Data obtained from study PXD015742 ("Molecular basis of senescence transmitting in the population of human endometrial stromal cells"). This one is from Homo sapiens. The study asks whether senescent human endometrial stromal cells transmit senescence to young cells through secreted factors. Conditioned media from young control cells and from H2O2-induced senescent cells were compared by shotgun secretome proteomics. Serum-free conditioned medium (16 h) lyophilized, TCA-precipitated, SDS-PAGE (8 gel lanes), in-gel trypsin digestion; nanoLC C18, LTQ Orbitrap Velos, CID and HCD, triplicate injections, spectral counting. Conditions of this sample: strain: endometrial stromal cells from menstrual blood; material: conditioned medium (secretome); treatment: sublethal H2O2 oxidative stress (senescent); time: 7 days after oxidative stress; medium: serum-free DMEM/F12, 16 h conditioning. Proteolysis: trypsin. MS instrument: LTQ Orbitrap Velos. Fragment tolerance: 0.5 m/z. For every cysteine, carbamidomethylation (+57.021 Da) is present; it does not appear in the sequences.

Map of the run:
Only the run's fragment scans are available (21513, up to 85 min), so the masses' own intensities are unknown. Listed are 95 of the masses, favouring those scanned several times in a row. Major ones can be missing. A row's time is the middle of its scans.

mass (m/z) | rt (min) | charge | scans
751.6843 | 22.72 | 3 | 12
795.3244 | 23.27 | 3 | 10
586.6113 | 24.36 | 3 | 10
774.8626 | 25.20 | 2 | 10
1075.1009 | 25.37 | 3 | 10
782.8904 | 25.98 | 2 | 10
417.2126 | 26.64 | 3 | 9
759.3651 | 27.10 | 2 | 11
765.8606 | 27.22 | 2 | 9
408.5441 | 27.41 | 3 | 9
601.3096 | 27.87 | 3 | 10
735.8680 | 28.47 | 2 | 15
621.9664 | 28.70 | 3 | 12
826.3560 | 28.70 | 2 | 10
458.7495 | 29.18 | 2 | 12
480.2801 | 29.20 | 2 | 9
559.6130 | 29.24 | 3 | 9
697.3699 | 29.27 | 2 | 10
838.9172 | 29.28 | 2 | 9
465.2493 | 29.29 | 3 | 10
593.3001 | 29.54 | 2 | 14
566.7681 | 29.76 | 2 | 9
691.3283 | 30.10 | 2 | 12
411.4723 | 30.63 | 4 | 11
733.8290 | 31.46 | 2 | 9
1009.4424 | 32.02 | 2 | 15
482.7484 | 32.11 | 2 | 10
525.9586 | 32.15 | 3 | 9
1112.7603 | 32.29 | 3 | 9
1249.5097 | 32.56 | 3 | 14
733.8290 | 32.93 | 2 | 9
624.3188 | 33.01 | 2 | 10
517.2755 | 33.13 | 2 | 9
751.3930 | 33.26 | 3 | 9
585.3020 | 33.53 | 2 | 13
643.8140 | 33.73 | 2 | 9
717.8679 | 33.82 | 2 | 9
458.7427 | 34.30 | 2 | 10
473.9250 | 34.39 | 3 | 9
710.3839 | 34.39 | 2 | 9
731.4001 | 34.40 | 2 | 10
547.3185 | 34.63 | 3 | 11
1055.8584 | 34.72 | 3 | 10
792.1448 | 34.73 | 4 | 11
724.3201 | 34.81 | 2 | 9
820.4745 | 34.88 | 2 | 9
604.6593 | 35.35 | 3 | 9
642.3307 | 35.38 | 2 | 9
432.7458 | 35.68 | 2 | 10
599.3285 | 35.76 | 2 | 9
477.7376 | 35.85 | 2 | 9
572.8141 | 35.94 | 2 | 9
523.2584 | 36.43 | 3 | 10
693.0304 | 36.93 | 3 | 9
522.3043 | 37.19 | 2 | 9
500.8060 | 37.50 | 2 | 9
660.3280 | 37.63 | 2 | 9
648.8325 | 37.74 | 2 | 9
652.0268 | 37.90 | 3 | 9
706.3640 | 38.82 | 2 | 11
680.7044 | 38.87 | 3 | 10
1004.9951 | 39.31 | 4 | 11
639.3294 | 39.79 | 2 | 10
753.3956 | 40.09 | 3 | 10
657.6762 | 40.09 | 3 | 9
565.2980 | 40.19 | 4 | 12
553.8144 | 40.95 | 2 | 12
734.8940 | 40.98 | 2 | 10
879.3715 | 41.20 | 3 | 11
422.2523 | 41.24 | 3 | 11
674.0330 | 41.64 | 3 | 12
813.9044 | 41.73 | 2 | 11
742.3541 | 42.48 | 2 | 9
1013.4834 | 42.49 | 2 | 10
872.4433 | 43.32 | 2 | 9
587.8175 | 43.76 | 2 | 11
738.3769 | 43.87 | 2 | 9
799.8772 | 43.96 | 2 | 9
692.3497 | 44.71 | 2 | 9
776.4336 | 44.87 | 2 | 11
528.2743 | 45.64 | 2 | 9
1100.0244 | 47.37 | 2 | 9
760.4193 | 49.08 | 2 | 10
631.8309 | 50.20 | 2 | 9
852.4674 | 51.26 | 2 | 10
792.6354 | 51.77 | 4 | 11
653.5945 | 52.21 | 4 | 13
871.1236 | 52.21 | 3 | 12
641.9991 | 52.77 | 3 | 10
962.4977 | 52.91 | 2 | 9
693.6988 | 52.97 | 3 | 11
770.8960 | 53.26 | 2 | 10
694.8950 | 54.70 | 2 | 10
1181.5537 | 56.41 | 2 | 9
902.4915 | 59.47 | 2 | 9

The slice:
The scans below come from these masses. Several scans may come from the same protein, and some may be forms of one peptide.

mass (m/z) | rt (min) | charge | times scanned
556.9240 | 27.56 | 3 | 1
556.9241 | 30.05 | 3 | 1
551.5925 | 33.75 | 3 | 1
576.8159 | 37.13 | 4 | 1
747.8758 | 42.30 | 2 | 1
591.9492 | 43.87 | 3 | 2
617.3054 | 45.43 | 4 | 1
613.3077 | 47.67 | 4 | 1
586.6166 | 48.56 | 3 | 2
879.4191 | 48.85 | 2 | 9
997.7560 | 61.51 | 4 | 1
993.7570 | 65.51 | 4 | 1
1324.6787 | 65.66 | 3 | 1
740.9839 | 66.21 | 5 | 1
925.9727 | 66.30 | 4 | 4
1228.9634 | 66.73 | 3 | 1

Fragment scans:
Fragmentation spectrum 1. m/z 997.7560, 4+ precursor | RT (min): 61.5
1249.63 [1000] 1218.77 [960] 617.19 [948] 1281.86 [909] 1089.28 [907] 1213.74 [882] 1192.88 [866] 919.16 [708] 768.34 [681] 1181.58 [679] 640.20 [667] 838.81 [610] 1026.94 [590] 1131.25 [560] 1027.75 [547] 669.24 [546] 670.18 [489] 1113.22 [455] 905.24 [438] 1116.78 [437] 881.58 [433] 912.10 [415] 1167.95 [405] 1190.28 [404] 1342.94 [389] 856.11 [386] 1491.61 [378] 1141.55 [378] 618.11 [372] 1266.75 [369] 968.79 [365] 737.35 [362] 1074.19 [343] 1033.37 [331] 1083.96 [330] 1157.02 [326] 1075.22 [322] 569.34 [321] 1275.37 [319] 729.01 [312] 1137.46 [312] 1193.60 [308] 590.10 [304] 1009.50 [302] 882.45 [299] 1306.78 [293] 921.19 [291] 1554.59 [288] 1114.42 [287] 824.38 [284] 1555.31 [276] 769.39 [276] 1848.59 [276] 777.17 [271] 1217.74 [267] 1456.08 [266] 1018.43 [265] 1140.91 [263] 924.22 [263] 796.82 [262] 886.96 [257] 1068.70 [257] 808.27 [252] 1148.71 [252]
Rank 1: DRNVVFSPYGVASVLAM(ox)LQLTTGGETQQQIQAAM(ox)GFK, probability 90%
Fragment assignments: 569.34 = y5, 640.20 = y6, 768.34 = y7, 769.39 = y7 isotope, 777.17 = y14(2+), 856.11 = y16(2+), 881.58 = y8, 882.45 = y8 isotope, 912.10 = b17(2+), 968.79 = b18(2+), 1009.50 = y9, 1018.43 = y19-NH3(2+) or y19-H2O(2+), 1026.94 = y19(2+), 1083.96 = y20(2+), 1089.28 = b20(2+), 1137.46 = y10, 1157.02 = y21(2+), 1190.28 = b22(2+), 1192.88 = y22(2+), 1218.77 = b23(2+), 1456.08 = y28(2+), 1491.61 = b14, 1554.59 = b29(2+)

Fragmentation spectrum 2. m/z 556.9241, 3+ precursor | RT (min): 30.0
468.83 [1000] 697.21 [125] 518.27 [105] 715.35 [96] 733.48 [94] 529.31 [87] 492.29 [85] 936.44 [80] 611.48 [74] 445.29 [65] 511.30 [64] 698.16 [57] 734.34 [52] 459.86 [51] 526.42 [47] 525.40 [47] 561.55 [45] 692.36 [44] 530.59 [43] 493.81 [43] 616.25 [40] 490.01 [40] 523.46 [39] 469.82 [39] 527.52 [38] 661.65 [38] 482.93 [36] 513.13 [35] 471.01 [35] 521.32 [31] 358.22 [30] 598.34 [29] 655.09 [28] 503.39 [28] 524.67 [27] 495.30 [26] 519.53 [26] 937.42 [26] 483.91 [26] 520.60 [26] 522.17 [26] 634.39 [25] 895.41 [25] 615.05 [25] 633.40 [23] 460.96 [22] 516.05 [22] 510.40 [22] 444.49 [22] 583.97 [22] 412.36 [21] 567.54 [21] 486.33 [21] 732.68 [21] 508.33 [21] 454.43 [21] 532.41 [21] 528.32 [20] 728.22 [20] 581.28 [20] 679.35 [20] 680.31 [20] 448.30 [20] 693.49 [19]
Rank 1: SDGSTVSVPM(ox)MAQTNK, probability 80%; else SDGSTVSVPMM(ox)AQTNK, probability 5%
Fragment assignments (first sequence): 448.30 = b5, 468.83 = y8(2+), 518.27 = y9(2+), 529.31 = b6-H2O, 634.39 = b7, 692.36 = y6, 693.49 = y6 isotope, 715.35 = b8-H2O, 733.48 = b8, 734.34 = b8 isotope, 936.44 = y8, 937.42 = y8 isotope

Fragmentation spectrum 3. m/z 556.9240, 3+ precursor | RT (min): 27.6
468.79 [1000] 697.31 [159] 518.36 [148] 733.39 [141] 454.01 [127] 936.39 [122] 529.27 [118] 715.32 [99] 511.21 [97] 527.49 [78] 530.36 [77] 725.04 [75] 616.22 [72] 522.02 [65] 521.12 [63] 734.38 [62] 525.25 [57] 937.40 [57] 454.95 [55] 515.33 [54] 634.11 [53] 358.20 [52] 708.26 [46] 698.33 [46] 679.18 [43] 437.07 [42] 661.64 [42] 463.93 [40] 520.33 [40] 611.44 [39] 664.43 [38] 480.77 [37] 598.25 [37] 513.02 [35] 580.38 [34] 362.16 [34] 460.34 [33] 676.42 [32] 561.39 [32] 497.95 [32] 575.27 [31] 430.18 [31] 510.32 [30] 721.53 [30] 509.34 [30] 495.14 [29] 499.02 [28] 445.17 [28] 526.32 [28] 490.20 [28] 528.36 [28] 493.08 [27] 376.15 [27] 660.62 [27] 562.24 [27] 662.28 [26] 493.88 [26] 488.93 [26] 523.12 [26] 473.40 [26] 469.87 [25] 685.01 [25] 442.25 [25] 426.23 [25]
Rank 1: SDGSTVSVPMM(ox)AQTNK, probability 80%; else SDGSTVSVPM(ox)MAQTNK, probability 20%
Fragment assignments (first sequence): 362.16 = y3, 468.79 = y8(2+), 490.20 = y4, 518.36 = y9(2+), 529.27 = b6-H2O, 708.26 = y6, 715.32 = b8-H2O, 733.39 = b8, 734.38 = b8 isotope, 936.39 = y8, 937.40 = y8 isotope

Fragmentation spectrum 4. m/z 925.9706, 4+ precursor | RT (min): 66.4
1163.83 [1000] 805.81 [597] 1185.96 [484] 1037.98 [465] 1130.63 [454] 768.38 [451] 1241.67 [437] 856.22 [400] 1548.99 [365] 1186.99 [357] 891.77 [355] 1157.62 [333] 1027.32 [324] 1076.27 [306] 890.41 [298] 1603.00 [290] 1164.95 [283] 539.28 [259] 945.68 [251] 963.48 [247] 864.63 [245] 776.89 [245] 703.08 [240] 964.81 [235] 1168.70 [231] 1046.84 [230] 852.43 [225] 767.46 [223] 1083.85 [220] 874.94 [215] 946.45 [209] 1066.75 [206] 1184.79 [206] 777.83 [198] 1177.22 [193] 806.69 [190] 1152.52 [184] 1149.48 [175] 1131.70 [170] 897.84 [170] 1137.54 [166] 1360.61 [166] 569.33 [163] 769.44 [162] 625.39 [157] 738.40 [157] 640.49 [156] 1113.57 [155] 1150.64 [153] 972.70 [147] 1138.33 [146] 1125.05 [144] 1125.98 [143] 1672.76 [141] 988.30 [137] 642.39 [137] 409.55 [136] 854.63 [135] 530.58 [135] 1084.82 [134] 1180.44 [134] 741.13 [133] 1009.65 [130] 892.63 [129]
Relative to scan 1, the neutral mass is about 287.14 Da lighter. Shared peaks include scan 1's y6, y7, y9, y10, y14(2+), y16(2+), y19(2+) and y20(2+). Shifted by that mass, divided by the ion's charge: that scan's b20(2+) to 945.68 (b18(2+) here), b22(2+) to 1046.84 (b20(2+) here).
Rank 1: NVVFSPYGVASVLAMLQLTTGGETQQQIQAAM(ox)GFK, probability 90%
Fragment assignments: 569.33 = y5, 640.49 = y6, 768.38 = y7, 769.44 = y7 isotope, 776.89 = y14(2+), 805.81 = y15(2+), 856.22 = y16(2+), 945.68 = b18(2+), 963.48 = b9, 1009.65 = y9, 1027.32 = y19(2+), 1046.84 = b20(2+), 1083.85 = y20(2+), 1137.54 = y10, 1149.48 = y21(2+), 1184.79 = y22(2+)

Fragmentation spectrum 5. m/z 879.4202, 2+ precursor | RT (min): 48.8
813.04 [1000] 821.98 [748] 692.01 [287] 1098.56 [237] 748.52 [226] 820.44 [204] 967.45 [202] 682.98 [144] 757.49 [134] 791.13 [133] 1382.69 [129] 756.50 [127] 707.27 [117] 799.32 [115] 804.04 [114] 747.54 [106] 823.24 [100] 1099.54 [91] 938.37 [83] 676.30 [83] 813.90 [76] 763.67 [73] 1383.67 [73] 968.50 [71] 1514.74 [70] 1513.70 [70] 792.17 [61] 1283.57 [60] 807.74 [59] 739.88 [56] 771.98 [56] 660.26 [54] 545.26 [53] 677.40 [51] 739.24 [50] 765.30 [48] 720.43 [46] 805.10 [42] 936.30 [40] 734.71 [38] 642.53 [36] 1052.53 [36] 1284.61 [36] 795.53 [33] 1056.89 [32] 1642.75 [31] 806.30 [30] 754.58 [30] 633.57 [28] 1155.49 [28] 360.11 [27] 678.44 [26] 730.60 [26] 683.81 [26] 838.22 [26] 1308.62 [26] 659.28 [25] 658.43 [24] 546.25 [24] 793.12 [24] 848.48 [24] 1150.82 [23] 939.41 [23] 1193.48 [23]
Rank 1: HNPTGTVLFMGQVMEP, probability 99%
Fragment assignments: 660.26 = y6, 682.98 = b13-H2O(2+), 692.01 = b13(2+), 707.27 = b7, 748.52 = b14-H2O(2+), 757.49 = b14(2+), 791.13 = y7, 792.17 = y7 isotope, 813.04 = b15-H2O(2+), 820.44 = b8, 821.98 = b15(2+), 938.37 = y8, 939.41 = y8 isotope, 967.45 = b9, 968.50 = b9 isotope, 1098.56 = b10, 1099.54 = b10 isotope, 1155.49 = b11, 1283.57 = b12, 1284.61 = b12 isotope, 1308.62 = y12, 1382.69 = b13, 1383.67 = b13 isotope, 1513.70 = b14, 1514.74 = b14 isotope, 1642.75 = b15

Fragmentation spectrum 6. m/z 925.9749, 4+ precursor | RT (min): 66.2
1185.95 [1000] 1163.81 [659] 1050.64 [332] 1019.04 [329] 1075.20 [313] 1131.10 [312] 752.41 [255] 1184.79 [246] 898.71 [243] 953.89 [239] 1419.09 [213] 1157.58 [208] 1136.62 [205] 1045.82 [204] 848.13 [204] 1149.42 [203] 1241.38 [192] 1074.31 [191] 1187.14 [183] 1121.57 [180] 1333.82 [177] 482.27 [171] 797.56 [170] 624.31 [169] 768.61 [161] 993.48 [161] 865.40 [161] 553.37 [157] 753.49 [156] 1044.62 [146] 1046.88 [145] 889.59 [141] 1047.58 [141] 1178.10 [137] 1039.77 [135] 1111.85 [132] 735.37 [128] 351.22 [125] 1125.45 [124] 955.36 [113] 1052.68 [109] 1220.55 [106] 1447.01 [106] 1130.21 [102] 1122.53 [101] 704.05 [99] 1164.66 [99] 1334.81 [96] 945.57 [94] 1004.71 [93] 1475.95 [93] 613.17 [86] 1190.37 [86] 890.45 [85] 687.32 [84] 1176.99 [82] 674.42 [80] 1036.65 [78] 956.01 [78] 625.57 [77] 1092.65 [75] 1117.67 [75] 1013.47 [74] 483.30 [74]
Rank 1: NVVFSPYGVASVLAM(ox)LQLTTGGETQQQIQAAMGFK, probability 99%
Fragment assignments: 351.22 = y3, 482.27 = y4, 483.30 = y4 isotope, 553.37 = y5, 624.31 = y6, 625.57 = y11(2+), 735.37 = y7-NH3, 752.41 = y7, 753.49 = y7 isotope, 797.56 = y15(2+), 848.13 = y16(2+), 865.40 = y8, 889.59 = y17-H2O(2+), 898.71 = y17(2+), 993.48 = y9, 1019.04 = y19(2+), 1074.31 = b21-H2O(2+), 1111.85 = b22(2+), 1121.57 = y10 or b11, 1149.42 = y21(2+), 1184.79 = y22(2+), 1220.55 = b12, 1241.38 = y23(2+), 1333.82 = b13, 1334.81 = b13 isotope, 1419.09 = b27(2+) or y27(2+)

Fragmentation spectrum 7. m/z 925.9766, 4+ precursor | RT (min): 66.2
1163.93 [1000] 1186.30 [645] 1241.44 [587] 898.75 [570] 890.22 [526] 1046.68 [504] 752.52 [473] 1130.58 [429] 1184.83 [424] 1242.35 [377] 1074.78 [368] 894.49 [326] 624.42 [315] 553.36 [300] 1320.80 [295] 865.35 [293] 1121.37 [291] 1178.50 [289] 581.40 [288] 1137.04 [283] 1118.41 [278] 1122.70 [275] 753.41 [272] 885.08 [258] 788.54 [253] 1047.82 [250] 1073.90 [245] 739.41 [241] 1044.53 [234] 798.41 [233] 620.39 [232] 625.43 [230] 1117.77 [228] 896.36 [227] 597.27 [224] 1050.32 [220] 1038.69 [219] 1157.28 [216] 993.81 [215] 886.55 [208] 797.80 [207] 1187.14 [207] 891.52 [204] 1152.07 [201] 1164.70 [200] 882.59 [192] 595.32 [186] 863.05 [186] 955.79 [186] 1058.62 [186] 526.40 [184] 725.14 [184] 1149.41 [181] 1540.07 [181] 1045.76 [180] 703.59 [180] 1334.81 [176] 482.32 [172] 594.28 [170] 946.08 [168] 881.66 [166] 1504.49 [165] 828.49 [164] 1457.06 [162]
Same precursor as scan 6 and at about the same time. The peaks in common include that scan's y5, y6, y7, y8, y17(2+), y21(2+), y22(2+) and y23(2+).
Rank 1: NVVFSPYGVASVLAM(ox)LQLTTGGETQQQIQAAMGFK, probability 90%
Fragment assignments: 482.32 = y4, 553.36 = y5, 624.42 = y6, 752.52 = y7, 753.41 = y7 isotope, 865.35 = y8, 898.75 = y17(2+), 1121.37 = y10 or b11, 1149.41 = y21(2+), 1184.83 = y22(2+), 1241.44 = y23(2+)

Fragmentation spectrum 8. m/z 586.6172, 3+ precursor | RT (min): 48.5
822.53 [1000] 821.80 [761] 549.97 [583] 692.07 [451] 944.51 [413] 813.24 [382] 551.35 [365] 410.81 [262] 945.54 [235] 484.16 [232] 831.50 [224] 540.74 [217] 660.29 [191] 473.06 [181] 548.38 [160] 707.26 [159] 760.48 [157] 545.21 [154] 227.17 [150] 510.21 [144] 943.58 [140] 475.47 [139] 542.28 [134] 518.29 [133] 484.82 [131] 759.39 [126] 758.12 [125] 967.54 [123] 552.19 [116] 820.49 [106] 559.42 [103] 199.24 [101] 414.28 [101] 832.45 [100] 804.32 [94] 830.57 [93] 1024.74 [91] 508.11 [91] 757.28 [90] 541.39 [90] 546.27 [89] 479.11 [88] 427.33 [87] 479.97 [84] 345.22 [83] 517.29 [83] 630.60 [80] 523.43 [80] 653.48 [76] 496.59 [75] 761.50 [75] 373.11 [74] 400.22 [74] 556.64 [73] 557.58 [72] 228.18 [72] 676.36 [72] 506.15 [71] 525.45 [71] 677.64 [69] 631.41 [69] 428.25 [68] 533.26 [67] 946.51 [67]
The same neutral mass as scan 5, in a different charge state and at about the same time. Recurring here: that scan's b7, b8, b9, b13(2+), b14(2+), b15(2+) and y6.
Rank 1: HNPTGTVLFMGQVMEP, probability 99%
Fragment assignments: 227.17 = y2-H2O, 410.81 = b8(2+), 475.47 = b9-H2O(2+) or y4, 484.16 = b9(2+), 549.97 = b10(2+), 660.29 = y6, 692.07 = b13(2+), 707.26 = b7, 757.28 = b14(2+), 813.24 = b15-H2O(2+) or b15-NH3(2+), 820.49 = b8, 821.80 = b15(2+), 967.54 = b9

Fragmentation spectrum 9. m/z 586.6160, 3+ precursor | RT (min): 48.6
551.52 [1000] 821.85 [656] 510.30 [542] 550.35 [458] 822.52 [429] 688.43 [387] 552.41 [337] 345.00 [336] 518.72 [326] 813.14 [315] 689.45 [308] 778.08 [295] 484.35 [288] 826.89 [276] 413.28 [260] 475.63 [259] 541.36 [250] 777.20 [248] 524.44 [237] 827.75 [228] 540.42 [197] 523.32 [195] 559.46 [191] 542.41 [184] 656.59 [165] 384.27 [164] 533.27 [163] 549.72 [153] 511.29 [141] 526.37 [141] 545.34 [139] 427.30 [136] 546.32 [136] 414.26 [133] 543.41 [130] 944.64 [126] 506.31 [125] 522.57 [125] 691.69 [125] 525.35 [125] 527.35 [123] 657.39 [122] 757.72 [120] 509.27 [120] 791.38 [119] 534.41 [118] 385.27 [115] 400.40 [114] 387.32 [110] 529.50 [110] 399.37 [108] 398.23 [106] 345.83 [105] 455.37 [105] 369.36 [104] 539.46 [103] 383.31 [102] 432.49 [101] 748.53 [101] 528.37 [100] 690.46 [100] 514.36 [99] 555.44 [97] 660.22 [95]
The same neutral mass as scan 5, at another charge and at about the same time. Shared peaks include that scan's b15(2+), y6 and y7.
Rank 1: HNPTGTVLFMGQVMEP, probability 90%
Fragment assignments: 484.35 = b9(2+), 549.72 = b10(2+), 660.22 = y6, 791.38 = y7, 821.85 = b15(2+)

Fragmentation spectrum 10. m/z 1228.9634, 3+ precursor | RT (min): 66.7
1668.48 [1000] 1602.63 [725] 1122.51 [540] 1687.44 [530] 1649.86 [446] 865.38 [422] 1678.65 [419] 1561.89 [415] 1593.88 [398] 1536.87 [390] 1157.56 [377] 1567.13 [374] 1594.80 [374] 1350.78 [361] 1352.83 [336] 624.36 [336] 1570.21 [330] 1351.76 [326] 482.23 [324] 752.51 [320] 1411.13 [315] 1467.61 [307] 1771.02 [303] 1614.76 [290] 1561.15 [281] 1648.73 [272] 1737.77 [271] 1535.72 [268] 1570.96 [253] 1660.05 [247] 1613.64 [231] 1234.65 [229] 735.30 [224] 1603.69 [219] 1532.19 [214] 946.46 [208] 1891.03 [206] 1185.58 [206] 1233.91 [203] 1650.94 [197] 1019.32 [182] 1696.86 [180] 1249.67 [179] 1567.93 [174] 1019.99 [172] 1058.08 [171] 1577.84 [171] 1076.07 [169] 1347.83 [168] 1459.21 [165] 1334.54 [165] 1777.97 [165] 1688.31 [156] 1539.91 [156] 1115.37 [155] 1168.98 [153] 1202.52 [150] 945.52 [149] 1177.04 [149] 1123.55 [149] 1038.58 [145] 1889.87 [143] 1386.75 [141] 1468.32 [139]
Relative to scan 4, the neutral mass is about 15.98 Da lighter. Shifted by that mass, divided by the ion's charge: scan 4's y6 to 624.36, y7 to 752.51, y19(2+) to 1019.32, y22(2+) to 1177.04.
Rank 1: NVVFSPYGVASVLAMLQLTTGGETQQQIQAAMGFK, probability 90%
Fragment assignments: 482.23 = y4, 624.36 = y6, 752.51 = y7, 865.38 = y8, 945.52 = b9-H2O or b18(2+), 1019.32 = y19(2+), 1177.04 = y22(2+), 1249.67 = y11, 1350.78 = y12, 1351.76 = y12 isotope, 1386.75 = b14-H2O, 1411.13 = b27(2+) or y27(2+), 1467.61 = b28(2+), 1536.87 = y14, 1567.13 = b30(2+), 1570.21 = y30(2+), 1593.88 = y15, 1594.80 = y15 isotope, 1602.63 = b31(2+), 1613.64 = y31(2+), 1891.03 = y18-H2O

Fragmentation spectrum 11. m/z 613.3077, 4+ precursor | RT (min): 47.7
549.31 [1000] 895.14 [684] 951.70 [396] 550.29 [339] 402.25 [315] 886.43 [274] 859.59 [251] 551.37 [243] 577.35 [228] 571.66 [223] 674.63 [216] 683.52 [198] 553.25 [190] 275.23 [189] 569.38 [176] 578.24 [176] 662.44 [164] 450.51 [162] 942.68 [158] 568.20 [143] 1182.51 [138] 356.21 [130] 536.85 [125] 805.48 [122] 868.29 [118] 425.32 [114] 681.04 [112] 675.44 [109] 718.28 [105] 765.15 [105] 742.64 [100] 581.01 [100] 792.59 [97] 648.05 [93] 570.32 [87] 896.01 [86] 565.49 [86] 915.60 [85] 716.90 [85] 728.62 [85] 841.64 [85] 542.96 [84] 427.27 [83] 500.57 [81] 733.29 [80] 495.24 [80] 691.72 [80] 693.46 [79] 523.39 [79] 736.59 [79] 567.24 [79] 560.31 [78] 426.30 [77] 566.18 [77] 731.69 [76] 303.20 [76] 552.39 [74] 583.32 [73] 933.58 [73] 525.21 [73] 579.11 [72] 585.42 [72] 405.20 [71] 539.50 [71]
Rank 1: ELMGPWNKDEISTTDAIFVQR, probability 90%
Fragment assignments: 275.23 = y4(2+), 303.20 = y2, 356.21 = b3-H2O, 402.25 = y3, 549.31 = y4, 550.29 = y4 isotope, 560.31 = y10-H2O(2+), 569.38 = y10(2+), 662.44 = y5, 733.29 = y6, 859.59 = b15(2+), 895.14 = b16(2+), 942.68 = b17-H2O(2+), 951.70 = b17(2+), 1182.51 = b10-H2O

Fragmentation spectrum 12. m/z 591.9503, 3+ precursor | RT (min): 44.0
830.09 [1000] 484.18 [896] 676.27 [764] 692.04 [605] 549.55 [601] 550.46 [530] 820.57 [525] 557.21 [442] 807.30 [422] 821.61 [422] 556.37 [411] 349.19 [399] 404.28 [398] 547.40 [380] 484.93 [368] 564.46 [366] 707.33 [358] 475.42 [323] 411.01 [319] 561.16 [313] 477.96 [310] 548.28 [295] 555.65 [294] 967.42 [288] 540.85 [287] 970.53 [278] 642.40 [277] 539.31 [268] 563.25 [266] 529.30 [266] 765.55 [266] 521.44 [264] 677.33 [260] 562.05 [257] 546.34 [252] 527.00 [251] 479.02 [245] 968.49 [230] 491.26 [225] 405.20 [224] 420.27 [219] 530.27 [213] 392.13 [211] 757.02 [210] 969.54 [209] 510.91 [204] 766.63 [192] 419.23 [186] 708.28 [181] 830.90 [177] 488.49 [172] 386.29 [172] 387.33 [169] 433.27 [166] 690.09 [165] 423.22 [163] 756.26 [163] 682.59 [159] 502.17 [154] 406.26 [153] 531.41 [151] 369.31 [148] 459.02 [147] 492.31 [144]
Relative to scan 8, this peptide measures about 16.00 Da heavier. Recurring here: scan 8's b7, b8(2+), b9, b9(2+) and b13(2+). Shifted by that mass, divided by the ion's charge: scan 8's b14(2+) to 765.55, b15(2+) to 830.09, y6 to 676.27.
Rank 1: HNPTGTVLFMGQVM(ox)EP, probability 99%
Fragment assignments: 349.19 = b3, 392.13 = y3, 411.01 = b8(2+), 484.18 = b9(2+), 491.26 = y4, 540.85 = b10-H2O(2+), 642.40 = b12(2+), 676.27 = y6, 677.33 = y6 isotope, 692.04 = b13(2+), 707.33 = b7, 708.28 = b7 isotope, 765.55 = b14(2+), 807.30 = y7, 830.09 = b15(2+), 967.42 = b9

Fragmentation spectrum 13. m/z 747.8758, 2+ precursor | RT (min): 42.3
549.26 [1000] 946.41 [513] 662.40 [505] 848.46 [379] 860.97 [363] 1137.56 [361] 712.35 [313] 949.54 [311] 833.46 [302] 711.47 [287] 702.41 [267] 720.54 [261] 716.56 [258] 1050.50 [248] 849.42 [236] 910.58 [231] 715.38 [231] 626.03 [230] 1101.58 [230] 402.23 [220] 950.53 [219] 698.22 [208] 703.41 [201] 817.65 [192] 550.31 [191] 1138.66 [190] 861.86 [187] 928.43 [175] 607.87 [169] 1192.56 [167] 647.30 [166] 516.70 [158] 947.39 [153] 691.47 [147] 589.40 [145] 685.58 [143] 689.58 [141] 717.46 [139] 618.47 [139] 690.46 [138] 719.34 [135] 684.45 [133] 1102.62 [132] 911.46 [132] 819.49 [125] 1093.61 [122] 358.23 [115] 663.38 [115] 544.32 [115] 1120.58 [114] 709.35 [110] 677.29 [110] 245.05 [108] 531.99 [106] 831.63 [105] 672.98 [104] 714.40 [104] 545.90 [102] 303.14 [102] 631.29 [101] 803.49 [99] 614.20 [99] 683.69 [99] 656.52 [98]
Compared with scan 11, the neutral mass is about 955.46 Da lighter. Recurring here: scan 11's y2, y3, y4 and y5.
Rank 1: DEISTTDAIFVQR, probability 99%
Fragment assignments: 245.05 = b2, 303.14 = y2, 358.23 = b3, 402.23 = y3, 549.26 = y4, 550.31 = y4 isotope, 626.03 = y11(2+), 647.30 = b6, 662.40 = y5, 663.38 = y5 isotope, 833.46 = b8, 848.46 = y7, 849.42 = y7 isotope, 928.43 = b9-H2O, 946.41 = b9, 947.39 = b9 isotope, 949.54 = y8, 950.53 = y8 isotope, 1050.50 = y9, 1093.61 = b10, 1120.58 = y10-NH3, 1137.56 = y10, 1138.66 = y10 isotope, 1192.56 = b11

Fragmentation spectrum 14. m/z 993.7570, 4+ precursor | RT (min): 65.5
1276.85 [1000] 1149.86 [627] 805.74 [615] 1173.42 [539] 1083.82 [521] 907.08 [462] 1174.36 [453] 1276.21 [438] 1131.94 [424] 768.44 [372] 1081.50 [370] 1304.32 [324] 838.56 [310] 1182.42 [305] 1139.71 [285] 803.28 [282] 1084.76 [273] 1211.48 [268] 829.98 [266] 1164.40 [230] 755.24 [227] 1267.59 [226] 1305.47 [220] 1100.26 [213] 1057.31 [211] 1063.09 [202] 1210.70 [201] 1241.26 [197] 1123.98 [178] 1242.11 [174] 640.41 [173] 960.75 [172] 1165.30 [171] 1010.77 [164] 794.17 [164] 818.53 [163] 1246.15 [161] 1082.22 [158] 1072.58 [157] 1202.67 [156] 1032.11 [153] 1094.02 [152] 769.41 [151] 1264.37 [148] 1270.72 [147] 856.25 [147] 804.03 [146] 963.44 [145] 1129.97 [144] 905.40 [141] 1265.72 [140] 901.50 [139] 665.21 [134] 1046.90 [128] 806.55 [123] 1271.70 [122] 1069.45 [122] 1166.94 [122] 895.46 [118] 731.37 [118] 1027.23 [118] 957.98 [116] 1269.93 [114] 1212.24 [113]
Relative to scan 1, this peptide measures about 16.00 Da lighter. Shared peaks include scan 1's y6, y7, y19(2+) and y20(2+). Shifted by that mass, divided by the ion's charge: scan 1's b18(2+) to 960.75, b20(2+) to 1081.50, b22(2+) to 1182.42, b23(2+) to 1210.70.
Rank 1: DRNVVFSPYGVASVLAMLQLTTGGETQQQIQAAM(ox)GFK, probability 90%
Fragment assignments: 640.41 = y6, 731.37 = b6, 768.44 = y7, 769.41 = y7 isotope, 818.53 = b7, 838.56 = b16(2+), 960.75 = b18(2+), 1027.23 = y19(2+), 1081.50 = b20(2+), 1083.82 = y20(2+), 1131.94 = b21(2+), 1182.42 = b22(2+), 1210.70 = b23(2+), 1241.26 = y23(2+), 1265.72 = y11

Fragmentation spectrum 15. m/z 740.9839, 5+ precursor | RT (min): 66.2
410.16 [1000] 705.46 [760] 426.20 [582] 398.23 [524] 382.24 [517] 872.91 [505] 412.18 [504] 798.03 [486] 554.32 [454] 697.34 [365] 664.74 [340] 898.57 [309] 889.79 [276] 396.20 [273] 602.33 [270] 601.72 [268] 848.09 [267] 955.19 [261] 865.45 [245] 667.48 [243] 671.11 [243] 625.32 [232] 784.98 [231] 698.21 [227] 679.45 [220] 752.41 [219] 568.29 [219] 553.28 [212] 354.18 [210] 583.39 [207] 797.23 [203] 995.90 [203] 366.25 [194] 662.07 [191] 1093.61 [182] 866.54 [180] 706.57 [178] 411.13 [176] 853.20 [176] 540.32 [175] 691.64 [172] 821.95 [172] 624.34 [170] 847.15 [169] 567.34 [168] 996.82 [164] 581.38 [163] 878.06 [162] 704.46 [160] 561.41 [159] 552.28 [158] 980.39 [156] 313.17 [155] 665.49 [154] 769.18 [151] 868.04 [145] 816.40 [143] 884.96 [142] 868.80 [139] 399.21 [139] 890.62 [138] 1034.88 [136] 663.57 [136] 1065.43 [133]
Same neutral mass as scan 7, in a different charge state and at about the same time. Shared peaks include that scan's y5, y6, y7, y8 and y17(2+).
Rank 1: NVVFSPYGVASVLAM(ox)LQLTTGGETQQQIQAAMGFK, probability 90%
Fragment assignments: 313.17 = b3, 553.28 = y5, 561.41 = y10(2+) or b11(2+), 624.34 = y6, 752.41 = y7, 848.09 = y16(2+), 865.45 = y8, 898.57 = y17(2+), 955.19 = y18(2+)

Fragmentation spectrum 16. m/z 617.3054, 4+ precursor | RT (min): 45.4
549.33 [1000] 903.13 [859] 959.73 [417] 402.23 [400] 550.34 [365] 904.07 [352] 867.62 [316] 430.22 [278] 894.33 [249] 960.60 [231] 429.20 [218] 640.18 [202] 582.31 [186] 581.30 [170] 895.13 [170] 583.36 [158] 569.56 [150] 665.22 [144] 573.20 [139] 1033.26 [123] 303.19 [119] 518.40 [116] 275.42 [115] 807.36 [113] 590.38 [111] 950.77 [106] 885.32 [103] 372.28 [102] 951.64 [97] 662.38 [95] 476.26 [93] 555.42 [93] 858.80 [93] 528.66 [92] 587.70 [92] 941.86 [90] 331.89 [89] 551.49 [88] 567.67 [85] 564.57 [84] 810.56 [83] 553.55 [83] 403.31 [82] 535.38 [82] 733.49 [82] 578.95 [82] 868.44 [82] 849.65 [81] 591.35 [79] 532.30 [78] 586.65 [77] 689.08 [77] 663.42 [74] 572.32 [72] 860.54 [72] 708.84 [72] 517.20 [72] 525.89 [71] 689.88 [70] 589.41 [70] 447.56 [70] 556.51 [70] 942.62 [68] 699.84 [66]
Compared with scan 11, this peptide measures about 15.99 Da heavier. Recurring here: scan 11's y2, y3, y4, y4(2+), y5, y6 and y10(2+). Moved by the same mass, divided by the ion's charge: scan 11's b15(2+) to 867.62, b16(2+) to 903.13, b17(2+) to 959.73.
Rank 1: ELM(ox)GPWNKDEISTTDAIFVQR, probability 90%
Fragment assignments: 275.42 = y4(2+), 303.19 = y2, 331.89 = y5(2+), 402.23 = y3, 403.31 = y3 isotope, 429.20 = b4-H2O, 525.89 = y9(2+), 532.30 = y4-NH3, 549.33 = y4, 550.34 = y4 isotope, 569.56 = y10(2+), 662.38 = y5, 665.22 = b11(2+), 699.84 = b12-H2O(2+), 708.84 = b12(2+), 733.49 = y6, 867.62 = b15(2+), 903.13 = b16(2+), 959.73 = b17(2+), 1033.26 = b18(2+)

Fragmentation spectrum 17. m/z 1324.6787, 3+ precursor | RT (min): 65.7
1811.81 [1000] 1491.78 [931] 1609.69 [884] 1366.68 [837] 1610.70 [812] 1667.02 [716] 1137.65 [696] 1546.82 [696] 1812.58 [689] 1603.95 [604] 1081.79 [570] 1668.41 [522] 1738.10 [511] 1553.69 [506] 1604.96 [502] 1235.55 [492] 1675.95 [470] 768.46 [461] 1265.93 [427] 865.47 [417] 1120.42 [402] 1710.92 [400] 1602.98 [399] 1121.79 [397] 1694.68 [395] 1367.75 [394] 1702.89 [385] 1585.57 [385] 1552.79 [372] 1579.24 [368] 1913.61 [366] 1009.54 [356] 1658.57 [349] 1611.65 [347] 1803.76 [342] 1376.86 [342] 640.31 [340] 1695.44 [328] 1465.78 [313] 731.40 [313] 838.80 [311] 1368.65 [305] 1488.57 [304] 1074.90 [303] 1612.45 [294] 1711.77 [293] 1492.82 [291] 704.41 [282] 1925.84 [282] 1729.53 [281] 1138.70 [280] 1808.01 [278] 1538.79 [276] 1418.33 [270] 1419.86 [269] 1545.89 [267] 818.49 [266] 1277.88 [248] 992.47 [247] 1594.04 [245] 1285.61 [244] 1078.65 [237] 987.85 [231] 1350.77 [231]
Same neutral mass as scan 14, in a different charge state and at about the same time. Shared peaks include that scan's b6, b7, b16(2+), y6, y7 and y11.
Rank 1: DRNVVFSPYGVASVLAMLQLTTGGETQQQIQAAM(ox)GFK, probability 99%
Fragment assignments: 640.31 = y6, 731.40 = b6, 768.46 = y7, 818.49 = b7, 838.80 = b16(2+), 992.47 = y9-NH3, 1009.54 = y9, 1078.65 = b9, 1137.65 = y10, 1138.70 = y10 isotope, 1265.93 = y11, 1366.68 = y12, 1367.75 = y12 isotope, 1418.33 = b27(2+), 1491.78 = b14, 1492.82 = b14 isotope, 1552.79 = y14, 1594.04 = b30-H2O(2+), 1602.98 = b30(2+), 1609.69 = y15, 1610.70 = y15 isotope, 1667.02 = b31(2+), 1675.95 = b16, 1710.92 = y16, 1711.77 = y16 isotope, 1738.10 = b33(2+), 1811.81 = y17 or b34(2+), 1913.61 = b36(2+)

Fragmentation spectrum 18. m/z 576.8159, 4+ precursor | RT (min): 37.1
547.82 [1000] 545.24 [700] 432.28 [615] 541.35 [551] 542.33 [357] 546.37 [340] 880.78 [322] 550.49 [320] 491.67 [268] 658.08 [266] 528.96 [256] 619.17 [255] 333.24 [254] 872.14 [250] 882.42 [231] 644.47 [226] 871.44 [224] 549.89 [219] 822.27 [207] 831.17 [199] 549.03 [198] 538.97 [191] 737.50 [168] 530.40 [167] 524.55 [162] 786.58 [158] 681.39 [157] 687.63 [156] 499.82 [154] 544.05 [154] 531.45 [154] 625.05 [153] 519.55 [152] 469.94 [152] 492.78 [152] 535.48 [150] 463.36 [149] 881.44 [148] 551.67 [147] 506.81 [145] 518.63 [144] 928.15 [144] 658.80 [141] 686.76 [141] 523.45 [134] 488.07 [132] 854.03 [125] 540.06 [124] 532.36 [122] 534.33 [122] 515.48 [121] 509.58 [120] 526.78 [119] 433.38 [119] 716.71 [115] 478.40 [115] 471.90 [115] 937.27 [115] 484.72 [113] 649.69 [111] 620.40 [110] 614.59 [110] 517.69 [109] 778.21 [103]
Rank 1: VKIEVNESGTVASSSTAVIVSAR, probability 90%
Fragment assignments: 333.24 = y3, 432.28 = y4, 433.38 = y4 isotope, 545.24 = y5, 546.37 = y5 isotope, 614.59 = b12(2+), 644.47 = y6, 658.08 = b13(2+), 831.17 = b17(2+), 880.78 = b18(2+), 937.27 = b19(2+)

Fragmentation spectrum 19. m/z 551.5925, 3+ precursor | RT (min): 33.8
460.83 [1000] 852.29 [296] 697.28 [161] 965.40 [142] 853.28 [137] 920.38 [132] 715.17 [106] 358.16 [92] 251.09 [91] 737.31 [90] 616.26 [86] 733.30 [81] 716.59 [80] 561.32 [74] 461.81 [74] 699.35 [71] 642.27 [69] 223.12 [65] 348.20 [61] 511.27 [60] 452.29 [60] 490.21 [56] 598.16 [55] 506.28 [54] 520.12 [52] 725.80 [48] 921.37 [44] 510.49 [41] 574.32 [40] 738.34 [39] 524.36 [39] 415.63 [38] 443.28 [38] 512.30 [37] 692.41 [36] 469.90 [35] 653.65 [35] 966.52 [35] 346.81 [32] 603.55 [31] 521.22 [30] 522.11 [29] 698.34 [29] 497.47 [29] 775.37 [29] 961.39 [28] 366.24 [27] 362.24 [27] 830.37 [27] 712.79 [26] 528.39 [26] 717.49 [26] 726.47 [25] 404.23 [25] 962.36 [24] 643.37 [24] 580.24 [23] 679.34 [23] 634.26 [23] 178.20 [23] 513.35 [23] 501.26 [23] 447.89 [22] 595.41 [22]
Rank 1: SDGSTVSVPMMAQTNK, probability 99%
Fragment assignments: 358.16 = b8-H2O(2+), 362.24 = y3, 460.83 = y8(2+), 490.21 = y4, 561.32 = y5, 616.26 = b7-H2O, 634.26 = b7, 692.41 = y6, 697.28 = y13(2+) or b14(2+), 715.17 = b8-H2O, 725.80 = y14(2+), 733.30 = b8, 830.37 = b9, 920.38 = y8, 921.37 = y8 isotope, 961.39 = b10

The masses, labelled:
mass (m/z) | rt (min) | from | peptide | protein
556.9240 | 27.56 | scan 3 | SDGSTVSVPMM(ox)AQTNK (site uncertain) | SERPINE1
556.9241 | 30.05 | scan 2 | SDGSTVSVPM(ox)MAQTNK (site uncertain) | SERPINE1
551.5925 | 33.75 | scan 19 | SDGSTVSVPMMAQTNK | SERPINE1
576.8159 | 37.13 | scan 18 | VKIEVNESGTVASSSTAVIVSAR | SERPINE1
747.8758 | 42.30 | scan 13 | DEISTTDAIFVQR | SERPINE1
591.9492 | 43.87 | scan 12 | HNPTGTVLFMGQVM(ox)EP | SERPINE1
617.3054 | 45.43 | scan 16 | ELM(ox)GPWNKDEISTTDAIFVQR | SERPINE1
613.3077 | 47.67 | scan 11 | ELMGPWNKDEISTTDAIFVQR | SERPINE1
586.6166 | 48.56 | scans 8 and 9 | HNPTGTVLFMGQVMEP | SERPINE1
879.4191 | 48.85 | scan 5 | HNPTGTVLFMGQVMEP | SERPINE1
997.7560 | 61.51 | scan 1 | DRNVVFSPYGVASVLAM(ox)LQLTTGGETQQQIQAAM(ox)GFK | SERPINE1
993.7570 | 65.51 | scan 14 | DRNVVFSPYGVASVLAMLQLTTGGETQQQIQAAM(ox)GFK | SERPINE1
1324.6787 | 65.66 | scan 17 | DRNVVFSPYGVASVLAMLQLTTGGETQQQIQAAM(ox)GFK | SERPINE1
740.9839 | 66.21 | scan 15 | NVVFSPYGVASVLAM(ox)LQLTTGGETQQQIQAAMGFK | SERPINE1
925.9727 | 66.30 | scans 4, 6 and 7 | NVVFSPYGVASVLAM(ox)LQLTTGGETQQQIQAAMGFK | SERPINE1
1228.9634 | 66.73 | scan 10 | NVVFSPYGVASVLAMLQLTTGGETQQQIQAAMGFK | SERPINE1

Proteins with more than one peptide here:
- Scans 1, 2, 3, 4, 5, 6, 7, 8, 9, 10, 11, 12, 13, 14, 15, 16, 17, 18 and 19: 7 peptides of Plasminogen activator inhibitor 1 (SERPINE1, P05121). These scans cover residues 52-88, 104-124, 215-230, 347-369 and 387-402 of its 402 residues.